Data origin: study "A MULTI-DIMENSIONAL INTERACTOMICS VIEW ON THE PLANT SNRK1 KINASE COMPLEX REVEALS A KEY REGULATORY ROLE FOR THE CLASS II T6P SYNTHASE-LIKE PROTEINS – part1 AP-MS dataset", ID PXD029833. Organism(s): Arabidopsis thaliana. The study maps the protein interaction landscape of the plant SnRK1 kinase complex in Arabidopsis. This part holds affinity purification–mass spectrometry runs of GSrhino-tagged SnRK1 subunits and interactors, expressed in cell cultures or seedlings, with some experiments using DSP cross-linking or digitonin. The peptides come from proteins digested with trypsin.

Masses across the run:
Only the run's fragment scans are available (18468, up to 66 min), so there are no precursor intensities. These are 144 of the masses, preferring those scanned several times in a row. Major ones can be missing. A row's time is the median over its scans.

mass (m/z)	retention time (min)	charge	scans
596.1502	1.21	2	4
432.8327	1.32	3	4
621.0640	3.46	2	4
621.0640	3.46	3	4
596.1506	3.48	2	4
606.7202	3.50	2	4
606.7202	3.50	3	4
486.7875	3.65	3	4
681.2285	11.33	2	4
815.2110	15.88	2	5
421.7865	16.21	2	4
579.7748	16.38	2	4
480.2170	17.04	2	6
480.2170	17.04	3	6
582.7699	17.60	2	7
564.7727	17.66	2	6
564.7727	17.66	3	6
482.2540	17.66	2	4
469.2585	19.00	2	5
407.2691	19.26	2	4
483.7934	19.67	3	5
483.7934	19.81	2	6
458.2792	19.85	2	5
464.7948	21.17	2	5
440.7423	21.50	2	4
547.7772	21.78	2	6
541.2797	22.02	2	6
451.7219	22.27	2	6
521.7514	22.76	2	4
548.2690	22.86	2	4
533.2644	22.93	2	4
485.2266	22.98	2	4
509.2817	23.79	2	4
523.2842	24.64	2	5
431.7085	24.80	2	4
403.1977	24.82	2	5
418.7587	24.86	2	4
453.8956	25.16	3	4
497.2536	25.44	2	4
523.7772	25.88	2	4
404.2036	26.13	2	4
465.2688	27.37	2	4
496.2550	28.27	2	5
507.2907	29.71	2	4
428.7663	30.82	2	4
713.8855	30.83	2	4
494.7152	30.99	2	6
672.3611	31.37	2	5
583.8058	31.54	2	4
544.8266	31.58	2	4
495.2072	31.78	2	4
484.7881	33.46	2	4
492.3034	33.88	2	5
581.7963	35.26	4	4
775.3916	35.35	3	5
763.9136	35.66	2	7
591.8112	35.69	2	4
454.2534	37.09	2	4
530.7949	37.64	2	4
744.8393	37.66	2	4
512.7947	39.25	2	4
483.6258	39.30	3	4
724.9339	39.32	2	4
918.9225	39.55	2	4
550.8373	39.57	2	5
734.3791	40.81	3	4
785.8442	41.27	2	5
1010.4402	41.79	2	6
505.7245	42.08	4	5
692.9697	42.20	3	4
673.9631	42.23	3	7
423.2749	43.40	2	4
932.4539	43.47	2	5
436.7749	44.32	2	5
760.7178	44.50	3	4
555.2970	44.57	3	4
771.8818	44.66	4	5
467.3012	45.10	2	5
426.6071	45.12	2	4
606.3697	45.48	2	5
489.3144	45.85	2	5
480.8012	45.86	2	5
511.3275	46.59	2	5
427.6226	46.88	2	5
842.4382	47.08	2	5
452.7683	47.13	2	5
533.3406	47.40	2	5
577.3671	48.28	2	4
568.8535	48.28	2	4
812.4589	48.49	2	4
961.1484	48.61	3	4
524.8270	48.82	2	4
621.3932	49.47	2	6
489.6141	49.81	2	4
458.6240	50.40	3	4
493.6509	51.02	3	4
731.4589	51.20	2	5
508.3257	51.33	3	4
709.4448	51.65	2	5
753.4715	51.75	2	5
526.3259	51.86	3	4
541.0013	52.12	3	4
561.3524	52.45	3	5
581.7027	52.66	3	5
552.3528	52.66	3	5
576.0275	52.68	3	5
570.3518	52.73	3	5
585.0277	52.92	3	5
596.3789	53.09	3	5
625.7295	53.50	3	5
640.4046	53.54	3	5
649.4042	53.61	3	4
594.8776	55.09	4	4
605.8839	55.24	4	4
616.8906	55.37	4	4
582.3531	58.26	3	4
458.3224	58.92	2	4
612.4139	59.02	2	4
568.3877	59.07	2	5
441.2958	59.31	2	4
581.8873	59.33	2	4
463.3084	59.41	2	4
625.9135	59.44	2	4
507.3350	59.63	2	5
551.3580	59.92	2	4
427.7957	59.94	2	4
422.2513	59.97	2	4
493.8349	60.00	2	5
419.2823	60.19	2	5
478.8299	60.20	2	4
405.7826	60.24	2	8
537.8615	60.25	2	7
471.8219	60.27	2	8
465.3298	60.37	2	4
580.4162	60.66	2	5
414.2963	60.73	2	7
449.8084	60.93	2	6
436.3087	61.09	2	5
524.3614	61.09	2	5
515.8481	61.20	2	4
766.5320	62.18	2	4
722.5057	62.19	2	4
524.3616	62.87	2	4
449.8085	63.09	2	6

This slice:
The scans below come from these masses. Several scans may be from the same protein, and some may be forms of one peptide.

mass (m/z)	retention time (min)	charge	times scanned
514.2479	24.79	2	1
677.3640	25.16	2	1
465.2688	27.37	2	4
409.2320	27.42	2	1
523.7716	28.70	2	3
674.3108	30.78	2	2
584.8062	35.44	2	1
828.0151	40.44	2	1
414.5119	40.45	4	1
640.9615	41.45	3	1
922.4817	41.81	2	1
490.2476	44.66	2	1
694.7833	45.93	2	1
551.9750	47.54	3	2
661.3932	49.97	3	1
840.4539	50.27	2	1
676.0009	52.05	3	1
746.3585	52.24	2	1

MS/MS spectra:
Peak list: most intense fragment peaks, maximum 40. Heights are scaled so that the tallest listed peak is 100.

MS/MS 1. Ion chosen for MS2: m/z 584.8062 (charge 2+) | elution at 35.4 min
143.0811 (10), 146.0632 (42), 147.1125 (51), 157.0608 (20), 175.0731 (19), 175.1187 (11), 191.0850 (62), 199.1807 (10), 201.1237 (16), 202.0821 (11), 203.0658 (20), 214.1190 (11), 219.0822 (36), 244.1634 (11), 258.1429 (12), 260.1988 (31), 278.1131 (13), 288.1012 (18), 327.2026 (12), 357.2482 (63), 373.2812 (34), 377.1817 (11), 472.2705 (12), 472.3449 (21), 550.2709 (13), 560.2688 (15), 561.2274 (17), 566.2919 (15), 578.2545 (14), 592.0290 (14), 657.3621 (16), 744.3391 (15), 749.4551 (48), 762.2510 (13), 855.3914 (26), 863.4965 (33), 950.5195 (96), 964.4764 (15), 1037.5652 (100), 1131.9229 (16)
Peaks accounted for:
y1+ +K: 147.1125
y2+ +L: 260.1988
y3+ +I: 373.2812
y4+ +V: 472.3449
y6+ +YN: 749.4551
y7+ +N: 863.4965
y8+ +S: 950.5195
y9+ +S: 1037.5652
b2+ +MS: 219.0822
b3-H2O+: 288.1012
a2+: 191.0850
a3+: 278.1131
int. SS-H2O: 157.0608
int. SS: 175.0731
int. SN: 202.0821
int. NV: 214.1190
int. NVI: 327.2026
int. YNV: 377.1817
Ranked matches:
#1 MSSNYNVILK (prob. 99%)

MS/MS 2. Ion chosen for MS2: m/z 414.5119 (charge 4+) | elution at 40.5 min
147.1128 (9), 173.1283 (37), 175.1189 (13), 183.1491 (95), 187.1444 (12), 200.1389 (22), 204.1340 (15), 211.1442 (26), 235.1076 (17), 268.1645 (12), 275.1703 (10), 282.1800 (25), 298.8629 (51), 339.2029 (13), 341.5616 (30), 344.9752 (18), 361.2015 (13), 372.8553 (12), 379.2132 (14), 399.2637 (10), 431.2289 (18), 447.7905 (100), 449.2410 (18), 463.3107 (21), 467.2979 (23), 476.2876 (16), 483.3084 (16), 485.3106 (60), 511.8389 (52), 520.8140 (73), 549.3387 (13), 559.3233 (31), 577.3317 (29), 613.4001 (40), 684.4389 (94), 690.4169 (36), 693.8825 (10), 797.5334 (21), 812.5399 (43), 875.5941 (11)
Peaks accounted for:
y1+ +K: 147.1128
y2+ +G: 204.1340
y3+ +A: 275.1703
y5+ +PL: 485.3106
y6+ +K: 613.4001
y7+ +A: 684.4389
y8++ +I: 399.2637
y9++ +P: 447.7905
y9+++: 298.8629
y10++ +A: 483.3084
b4+: 476.2876
b5+ +T: 577.3317
b6+ +L: 690.4169
b5-H2O+: 559.3233
a5+: 549.3387
int. PI-CO: 183.1491
int. AK: 200.1389
int. PI: 211.1442
int. YA: 235.1076
int. LAP: 282.1800
int. PLAG: 339.2029
int. YAIT: 449.2410
Ranked matches:
#1 KYAITLAPIAKPLAGK (prob. 99%)

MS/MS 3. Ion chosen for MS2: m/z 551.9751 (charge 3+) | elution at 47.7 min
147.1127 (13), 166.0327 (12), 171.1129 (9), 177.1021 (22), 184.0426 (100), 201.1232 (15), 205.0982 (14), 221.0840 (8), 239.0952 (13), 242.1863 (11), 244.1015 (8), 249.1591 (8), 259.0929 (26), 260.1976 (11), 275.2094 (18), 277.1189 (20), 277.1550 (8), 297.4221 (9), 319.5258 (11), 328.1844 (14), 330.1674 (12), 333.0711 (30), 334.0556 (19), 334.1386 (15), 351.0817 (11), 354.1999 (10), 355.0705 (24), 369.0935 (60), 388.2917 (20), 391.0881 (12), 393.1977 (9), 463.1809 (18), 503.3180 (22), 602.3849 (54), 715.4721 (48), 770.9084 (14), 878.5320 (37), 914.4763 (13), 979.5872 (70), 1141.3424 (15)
Peaks accounted for:
y1+ +K: 147.1127
y2+ +K: 275.2094
y3+ +L: 388.2917
y4+ +D: 503.3180
y5+ +V: 602.3849
y6+ +I: 715.4721
y7+ +Y: 878.5320
y8+ +T: 979.5872
y13++: 770.9084
b2+ +LG: 171.1129
int. IVD: 328.1844
int. EVT: 330.1674
int. GFE: 334.1386
int. GFEE: 463.1809
Ranked matches:
#1 LGFEEVTYIVDLKK (prob. 99%)

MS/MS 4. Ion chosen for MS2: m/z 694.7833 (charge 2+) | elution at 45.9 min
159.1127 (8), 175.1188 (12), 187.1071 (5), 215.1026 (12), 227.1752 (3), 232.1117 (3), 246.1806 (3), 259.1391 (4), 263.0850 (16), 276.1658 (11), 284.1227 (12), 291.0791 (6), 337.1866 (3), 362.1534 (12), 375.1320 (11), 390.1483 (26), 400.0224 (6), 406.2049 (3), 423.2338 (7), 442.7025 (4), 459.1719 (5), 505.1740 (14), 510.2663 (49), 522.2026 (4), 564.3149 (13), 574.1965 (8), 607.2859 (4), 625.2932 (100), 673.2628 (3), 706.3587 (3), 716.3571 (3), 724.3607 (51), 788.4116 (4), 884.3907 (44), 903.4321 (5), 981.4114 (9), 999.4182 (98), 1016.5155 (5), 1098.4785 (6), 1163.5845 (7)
Peaks accounted for:
y1+ +R: 175.1188
y2+ +T: 276.1658
y3+ +F: 423.2338
y4+ +S: 510.2663
y5+ +D: 625.2932
y6+ +V: 724.3607
y7+ +C[+57.0215]: 884.3907
y7++: 442.7025
y8+ +D: 999.4182
y9+ +V: 1098.4785
b2+ +C[+39.9949]F: 291.0791
b3+ +V: 390.1483
b4+ +D: 505.1740
y2-NH3+: 259.1391
y3-NH3+: 406.2049
y5-H2O+: 607.2859
y8-H2O+: 981.4114
a2+: 263.0850
a3+: 362.1534
int. VD-CO: 187.1071
int. VD: 215.1026
int. VDC[+57.0215]: 375.1320
int. FVDC[+57.0215]: 522.2026
Ranked matches:
#1 C[+39.9949]FVDC[+57.0215]VDSFTR (prob. 75%)

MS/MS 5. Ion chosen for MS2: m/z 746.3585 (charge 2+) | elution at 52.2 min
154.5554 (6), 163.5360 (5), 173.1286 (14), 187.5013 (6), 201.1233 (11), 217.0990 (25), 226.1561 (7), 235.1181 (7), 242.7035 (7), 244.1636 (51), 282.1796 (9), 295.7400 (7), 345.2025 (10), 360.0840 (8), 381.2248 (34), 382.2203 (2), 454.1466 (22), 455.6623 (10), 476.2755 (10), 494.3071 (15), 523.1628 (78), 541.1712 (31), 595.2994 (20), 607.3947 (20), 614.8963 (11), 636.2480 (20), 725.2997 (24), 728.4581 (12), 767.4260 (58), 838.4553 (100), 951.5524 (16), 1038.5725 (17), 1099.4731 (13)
Peaks accounted for:
y2+ +PK: 244.1636
y3+ +H: 381.2248
y4+ +L: 494.3071
y5+ +L: 607.3947
y6+ +C[+57.0215]: 767.4260
y7+ +A: 838.4553
y8+ +L: 951.5524
y8++: 476.2755
y9+ +S: 1038.5725
b3+ +C[+39.9949]YF: 454.1466
b4+ +S: 541.1712
b6+ +LA: 725.2997
y2-H2O+: 226.1561
b4-H2O+: 523.1628
b5-H2O+: 636.2480
int. SL-CO: 173.1286
int. SL: 201.1233
int. HP: 235.1181
Ranked matches:
#1 C[+39.9949]YFSLAC[+57.0215]LLHPK (prob. 70%)

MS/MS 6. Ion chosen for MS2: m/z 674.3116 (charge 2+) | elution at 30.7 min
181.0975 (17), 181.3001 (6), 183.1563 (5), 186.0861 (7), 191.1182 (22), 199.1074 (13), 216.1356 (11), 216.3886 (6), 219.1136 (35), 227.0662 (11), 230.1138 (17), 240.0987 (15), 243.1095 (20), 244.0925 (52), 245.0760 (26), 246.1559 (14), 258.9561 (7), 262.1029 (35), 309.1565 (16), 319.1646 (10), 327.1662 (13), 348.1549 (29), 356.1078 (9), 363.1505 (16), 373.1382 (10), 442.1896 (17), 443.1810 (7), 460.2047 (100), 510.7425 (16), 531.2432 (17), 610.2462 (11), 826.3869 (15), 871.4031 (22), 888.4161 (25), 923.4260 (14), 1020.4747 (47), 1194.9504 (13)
Peaks accounted for:
y2+ +QD: 262.1029
y3+ +T: 363.1505
y4+ +P: 460.2047
y5+ +A: 531.2432
b2+ +FA: 219.1136
b3+ +E: 348.1549
b8+: 888.4161
y2-H2O+: 244.0925
y2-NH3+: 245.0760
y4-H2O+: 442.1896
y4-NH3+: 443.1810
b8-NH3+: 871.4031
a2+: 191.1182
int. PT-H2O: 181.0975
int. NA: 186.0861
int. PT: 199.1074
int. TQ: 230.1138
int. NQ: 243.1095
int. PTQ-H2O: 309.1565
int. PTQ: 327.1662
Ranked matches:
#1 FAELNQNAPTQD (prob. 99%)

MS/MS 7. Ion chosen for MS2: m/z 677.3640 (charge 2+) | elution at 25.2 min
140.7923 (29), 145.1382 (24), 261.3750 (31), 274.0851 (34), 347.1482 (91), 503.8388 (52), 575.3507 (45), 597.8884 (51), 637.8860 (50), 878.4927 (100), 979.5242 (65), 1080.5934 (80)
Peaks accounted for:
y5+: 575.3507
y8+ +TTT: 878.4927
y9+ +T: 979.5242
y10+ +T: 1080.5934
Ranked matches:
#1 ATTTTTTTTSVLR (prob. 90%)

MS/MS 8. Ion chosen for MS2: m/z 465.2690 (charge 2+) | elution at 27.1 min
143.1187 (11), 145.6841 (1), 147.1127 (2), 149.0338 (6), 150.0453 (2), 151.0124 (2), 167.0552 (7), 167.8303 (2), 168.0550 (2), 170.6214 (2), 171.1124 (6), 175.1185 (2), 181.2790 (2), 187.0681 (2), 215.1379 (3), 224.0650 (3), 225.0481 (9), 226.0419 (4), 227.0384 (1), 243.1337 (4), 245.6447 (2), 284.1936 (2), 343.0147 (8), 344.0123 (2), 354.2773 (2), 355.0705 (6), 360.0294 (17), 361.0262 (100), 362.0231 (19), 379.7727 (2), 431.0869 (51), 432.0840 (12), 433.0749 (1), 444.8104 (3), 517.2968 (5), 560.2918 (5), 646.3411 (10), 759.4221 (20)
Peaks accounted for:
y1+ +K: 147.1127
y4+ +IQE: 517.2968
y5+ +E: 646.3411
y6+ +I: 759.4221
b2+ +AV: 171.1124
b3+ +I: 284.1936
a2+: 143.1187
Ranked matches:
#1 AVIEIQEK (prob. 65%)

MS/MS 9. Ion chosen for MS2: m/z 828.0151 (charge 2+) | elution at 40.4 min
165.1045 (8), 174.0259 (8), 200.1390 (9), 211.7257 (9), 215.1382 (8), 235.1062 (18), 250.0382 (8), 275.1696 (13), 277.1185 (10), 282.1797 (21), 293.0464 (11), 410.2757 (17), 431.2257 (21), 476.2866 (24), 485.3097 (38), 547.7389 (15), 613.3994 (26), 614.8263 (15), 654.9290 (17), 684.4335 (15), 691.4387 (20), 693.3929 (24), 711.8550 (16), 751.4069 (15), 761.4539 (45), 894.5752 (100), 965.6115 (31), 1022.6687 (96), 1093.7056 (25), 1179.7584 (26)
The same neutral mass as scan 2, at another charge and at about the same time. Recurring here: scan 2's b4+, y3+, y5+, y6+ and y7+.
Peaks accounted for:
y3+ +AGK: 275.1696
y5+ +PL: 485.3097
y6+ +K: 613.3994
y7+ +A: 684.4335
y9+ +PI: 894.5752
y10+ +A: 965.6115
y12+ +TL: 1179.7584
b4+: 476.2866
b7+ +TLA: 761.4539
int. AK: 200.1390
int. IT: 215.1382
int. YA: 235.1062
int. LAP: 282.1797
int. PIAK: 410.2757
Ranked matches:
#1 KYAITLAPIAKPLAGK (prob. 90%)

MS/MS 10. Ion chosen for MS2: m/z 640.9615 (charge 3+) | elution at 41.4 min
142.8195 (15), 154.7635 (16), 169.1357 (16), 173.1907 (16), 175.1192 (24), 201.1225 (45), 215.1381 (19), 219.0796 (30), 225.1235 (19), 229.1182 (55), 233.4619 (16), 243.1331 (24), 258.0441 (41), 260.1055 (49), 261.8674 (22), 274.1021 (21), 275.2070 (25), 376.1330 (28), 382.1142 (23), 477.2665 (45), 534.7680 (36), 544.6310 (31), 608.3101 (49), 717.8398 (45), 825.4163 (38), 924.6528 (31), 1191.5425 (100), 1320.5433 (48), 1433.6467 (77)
Peaks accounted for:
y2+ +KK: 275.2070
y4+ +SD: 477.2665
y5+ +M: 608.3101
y10+: 1191.5425
y12+ +LE: 1433.6467
b2+ +ID: 229.1182
a2+: 201.1225
int. ESG: 274.1021
Ranked matches:
#1 IDMQLESGEYFMSDKK (prob. 90%)

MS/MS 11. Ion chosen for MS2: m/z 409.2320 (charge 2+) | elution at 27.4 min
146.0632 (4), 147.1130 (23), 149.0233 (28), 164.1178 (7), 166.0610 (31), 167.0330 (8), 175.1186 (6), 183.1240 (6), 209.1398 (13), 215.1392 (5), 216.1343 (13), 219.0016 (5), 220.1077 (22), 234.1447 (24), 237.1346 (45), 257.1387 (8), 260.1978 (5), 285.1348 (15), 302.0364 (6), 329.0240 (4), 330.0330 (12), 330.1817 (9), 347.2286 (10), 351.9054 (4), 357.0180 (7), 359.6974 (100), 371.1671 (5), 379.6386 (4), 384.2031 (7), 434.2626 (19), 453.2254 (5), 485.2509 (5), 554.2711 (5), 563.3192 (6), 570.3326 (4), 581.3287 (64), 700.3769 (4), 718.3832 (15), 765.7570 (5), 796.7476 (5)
Peaks accounted for:
y1+ +K: 147.1130
y2+ +S: 234.1447
y3+ +L: 347.2286
y4+ +S: 434.2626
y5+ +F: 581.3287
y6+ +H: 718.3832
y6++: 359.6974
b2+ +VH: 237.1346
b3+ +F: 384.2031
y2-H2O+: 216.1343
y5-H2O+: 563.3192
y6-H2O+: 700.3769
b4-H2O+: 453.2254
a2+: 209.1398
int. HF-CO: 257.1387
int. HF: 285.1348
int. HFSL: 485.2509
Ranked matches:
#1 VHFSLSK (prob. 99%)

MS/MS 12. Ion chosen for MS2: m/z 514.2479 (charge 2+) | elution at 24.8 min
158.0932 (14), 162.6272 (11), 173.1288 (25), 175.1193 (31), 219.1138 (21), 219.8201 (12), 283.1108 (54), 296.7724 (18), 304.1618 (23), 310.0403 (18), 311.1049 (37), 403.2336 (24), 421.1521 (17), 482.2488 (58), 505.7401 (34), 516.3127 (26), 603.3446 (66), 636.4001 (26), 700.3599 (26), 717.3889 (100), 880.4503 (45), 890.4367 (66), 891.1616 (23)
Peaks accounted for:
y1+ +R: 175.1193
y2+ +E: 304.1618
y3+ +V: 403.2336
y4+ +L: 516.3127
y5+ +S: 603.3446
y6+ +N: 717.3889
y7+ +Y: 880.4503
b2+ +M[+15.9949]Y: 311.1049
y1-NH3+: 158.0932
y6-NH3+: 700.3599
a2+: 283.1108
p-CH4SO++: 482.2488
p-NH3++: 505.7401
Ranked matches:
#1 M[+15.9949]YNSLVER (prob. 99%)

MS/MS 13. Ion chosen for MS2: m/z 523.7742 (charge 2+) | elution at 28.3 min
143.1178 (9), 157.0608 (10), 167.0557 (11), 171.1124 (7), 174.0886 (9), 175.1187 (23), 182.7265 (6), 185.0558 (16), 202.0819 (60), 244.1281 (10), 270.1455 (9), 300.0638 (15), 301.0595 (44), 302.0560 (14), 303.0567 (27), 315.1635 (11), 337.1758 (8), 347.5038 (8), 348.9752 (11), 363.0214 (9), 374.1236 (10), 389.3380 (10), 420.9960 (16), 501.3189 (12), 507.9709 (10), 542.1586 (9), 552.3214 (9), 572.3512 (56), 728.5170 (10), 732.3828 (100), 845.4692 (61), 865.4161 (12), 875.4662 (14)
Peaks accounted for:
y1+ +R: 175.1187
y4+ +NIV: 501.3189
y5+ +A: 572.3512
y6+ +C[+57.0215]: 732.3828
y7+ +I: 845.4692
b2+ +SN: 202.0819
b3+ +I: 315.1635
b2-NH3+: 185.0558
a2+: 174.0886
Ranked matches:
#1 SNIC[+57.0215]ANIVR (prob. 99%)

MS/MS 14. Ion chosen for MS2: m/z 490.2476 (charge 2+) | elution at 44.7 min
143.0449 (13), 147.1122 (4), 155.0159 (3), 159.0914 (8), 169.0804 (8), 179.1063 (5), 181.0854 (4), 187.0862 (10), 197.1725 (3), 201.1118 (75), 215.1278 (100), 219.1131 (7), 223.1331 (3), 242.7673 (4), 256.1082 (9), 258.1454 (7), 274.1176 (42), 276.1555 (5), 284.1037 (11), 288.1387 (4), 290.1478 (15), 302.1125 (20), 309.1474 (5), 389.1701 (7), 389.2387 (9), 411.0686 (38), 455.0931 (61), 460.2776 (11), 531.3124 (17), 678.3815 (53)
Peaks accounted for:
y1+ +K: 147.1122
y2+ +E: 276.1555
y3+ +L: 389.2387
y4+ +A: 460.2776
y5+ +A: 531.3124
y6+ +F: 678.3815
b2+ +DW: 302.1125
y2-H2O+: 258.1454
b2-H2O+: 284.1037
a2+: 274.1176
int. FAA: 290.1478
imm(W): 159.0914
Ranked matches:
#1 DWFAALEK (prob. 99%)

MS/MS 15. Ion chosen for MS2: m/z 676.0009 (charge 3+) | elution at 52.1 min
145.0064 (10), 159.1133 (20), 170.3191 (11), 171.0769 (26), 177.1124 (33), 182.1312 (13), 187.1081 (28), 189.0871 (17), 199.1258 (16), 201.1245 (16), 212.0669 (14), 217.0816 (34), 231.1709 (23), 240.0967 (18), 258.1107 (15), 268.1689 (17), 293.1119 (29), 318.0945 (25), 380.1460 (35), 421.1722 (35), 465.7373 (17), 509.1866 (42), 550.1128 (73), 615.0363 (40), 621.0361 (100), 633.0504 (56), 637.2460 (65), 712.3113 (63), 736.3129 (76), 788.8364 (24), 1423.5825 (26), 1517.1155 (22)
Peaks accounted for:
y2+ +VI: 231.1709
b2+ +TD: 217.0816
b3+ +Y: 380.1460
b4+ +E: 509.1866
b5+ +Q: 637.2460
b6+ +V: 736.3129
b12++: 712.3113
a2+: 189.0871
int. SDD: 318.0945
int. YEQ: 421.1722
Ranked matches:
#1 TDYEQVSDDIKELATSVI (prob. 90%)

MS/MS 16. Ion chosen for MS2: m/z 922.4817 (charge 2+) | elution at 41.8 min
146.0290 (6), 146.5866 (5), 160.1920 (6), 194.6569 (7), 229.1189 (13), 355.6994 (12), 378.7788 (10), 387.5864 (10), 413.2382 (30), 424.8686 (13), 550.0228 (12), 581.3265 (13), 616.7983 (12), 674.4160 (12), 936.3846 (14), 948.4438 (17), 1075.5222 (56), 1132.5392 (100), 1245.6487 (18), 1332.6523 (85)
Peaks accounted for:
y9+: 1075.5222
y10+ +G: 1132.5392
y12+ +SI: 1332.6523
b2+ +EV: 229.1189
b4+ +IA: 413.2382
b6-H2O+: 581.3265
Ranked matches:
#1 EVIAVSIGPSQC[+57.0215]VDTLR (prob. 90%)

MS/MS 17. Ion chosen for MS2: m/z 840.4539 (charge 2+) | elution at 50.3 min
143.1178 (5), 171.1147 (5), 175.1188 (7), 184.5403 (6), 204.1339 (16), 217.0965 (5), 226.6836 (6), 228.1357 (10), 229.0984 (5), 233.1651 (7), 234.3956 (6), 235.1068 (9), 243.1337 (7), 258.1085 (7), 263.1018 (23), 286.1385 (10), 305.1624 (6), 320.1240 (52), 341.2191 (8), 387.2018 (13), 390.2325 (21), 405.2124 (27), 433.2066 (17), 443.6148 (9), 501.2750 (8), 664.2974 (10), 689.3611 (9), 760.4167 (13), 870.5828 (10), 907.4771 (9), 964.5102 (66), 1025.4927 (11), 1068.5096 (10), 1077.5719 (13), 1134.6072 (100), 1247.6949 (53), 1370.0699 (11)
Peaks accounted for:
y2+ +GK: 204.1339
y4+ +SV: 390.2325
y7+ +QEI: 760.4167
y8+ +F: 907.4771
y9+ +G: 964.5102
y11+ +GL: 1134.6072
y12+ +L: 1247.6949
b2+ +FD: 263.1018
b3+ +G: 320.1240
b4+ +I: 433.2066
a2+: 235.1068
a4+: 405.2124
int. GLG: 228.1357
int. EI: 243.1337
int. QE: 258.1085
int. DGI: 286.1385
int. GILG: 341.2191
Ranked matches:
#1 FDGILGLGFQEISVGK (prob. 99%)

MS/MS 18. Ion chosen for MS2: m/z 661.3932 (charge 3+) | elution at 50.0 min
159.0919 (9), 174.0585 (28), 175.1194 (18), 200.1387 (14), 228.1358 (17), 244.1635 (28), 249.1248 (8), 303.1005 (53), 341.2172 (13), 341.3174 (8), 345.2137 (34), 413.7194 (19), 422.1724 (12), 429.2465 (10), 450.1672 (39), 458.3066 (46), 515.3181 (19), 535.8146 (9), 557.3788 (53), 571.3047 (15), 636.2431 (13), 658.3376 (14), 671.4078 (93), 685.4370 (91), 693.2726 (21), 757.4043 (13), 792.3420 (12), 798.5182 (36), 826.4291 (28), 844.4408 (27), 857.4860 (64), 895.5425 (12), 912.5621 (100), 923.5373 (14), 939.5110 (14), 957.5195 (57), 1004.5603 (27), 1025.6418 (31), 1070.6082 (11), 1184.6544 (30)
Peaks accounted for:
y1+ +R: 175.1194
y4+ +GLI: 458.3066
y5+ +V: 557.3788
y6+ +Q: 685.4370
y7+ +I: 798.5182
y8+ +N: 912.5621
y9+ +L: 1025.6418
b5+: 571.3047
b6+ +S: 658.3376
b7+ +V: 757.4043
b8+ +S: 844.4408
b9+ +L: 957.5195
b10+ +L: 1070.6082
b10++: 535.8146
b11+ +N: 1184.6544
y8-NH3+: 895.5425
b8-H2O+: 826.4291
b8-H2O++: 413.7194
b9-H2O+: 939.5110
int. LN-CO: 200.1387
int. LN: 228.1358
int. LLN: 341.2172
Ranked matches:
#1 KEAELSVSLLNIQVGLIR (prob. 99%)

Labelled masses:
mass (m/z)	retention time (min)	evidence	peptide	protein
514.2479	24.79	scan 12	M[+15.9949]YNSLVER	TIM9
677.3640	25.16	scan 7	ATTTTTTTTSVLR	T1N6.14 protein (Q9LQ83)
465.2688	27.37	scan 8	AVIEIQEK (uncertain)	T1N6.14 protein (Q9LQ83), if the peptide is right
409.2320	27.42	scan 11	VHFSLSK	At1g51650
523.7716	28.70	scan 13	SNIC[+57.0215]ANIVR	At1g51650
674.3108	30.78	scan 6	FAELNQNAPTQD	TIM9
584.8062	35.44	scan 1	MSSNYNVILK	NUG2
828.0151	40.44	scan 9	KYAITLAPIAKPLAGK	At5g08180
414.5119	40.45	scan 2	KYAITLAPIAKPLAGK	At5g08180
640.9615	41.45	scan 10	IDMQLESGEYFMSDKK	KRR-R motif-containing protein 1 (A0A7G2F802)
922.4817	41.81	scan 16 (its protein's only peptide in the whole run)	EVIAVSIGPSQC[+57.0215]VDTLR	ETFB (rests on one peptide)
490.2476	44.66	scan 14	DWFAALEK	tRNA-binding domain-containing protein (A0A178W0Z8)
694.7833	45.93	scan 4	C[+39.9949]FVDC[+57.0215]VDSFTR (uncertain)	TIM9, if the peptide is right
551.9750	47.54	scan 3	LGFEEVTYIVDLKK	SCP2
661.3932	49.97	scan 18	KEAELSVSLLNIQVGLIR	tRNA-binding domain-containing protein (A0A178W0Z8)
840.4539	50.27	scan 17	FDGILGLGFQEISVGK	APA1
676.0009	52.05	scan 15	TDYEQVSDDIKELATSVI	At5g08180
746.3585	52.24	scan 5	C[+39.9949]YFSLAC[+57.0215]LLHPK (uncertain)	APA1, if the peptide is right

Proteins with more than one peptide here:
- Scans 2, 9 and 15: 2 peptides of H/ACA ribonucleoprotein complex subunit 2-like protein (At5g08180, Q9LEY9). These scans cover residues 17-32 and 139-156 of its 156 residues.
- Scans 6 and 12: 2 peptides of Mitochondrial import inner membrane translocase subunit TIM9 (TIM9, Q9XGX9). These scans cover residues 35-42 and 82-93 of its 93 residues. Scan 4 may belong here too.
- Scans 11 and 13: 2 peptides of ATP synthase subunit epsilon, mitochondrial (At1g51650, Q96253). These scans cover residues 21-29 and 46-52 of its 70 residues.
- Scans 14 and 18: 2 peptides of tRNA-binding domain-containing protein (AXX17_At2g37780, A0A178W0Z8). These scans cover residues 71-78 and 223-240 of its 389 residues.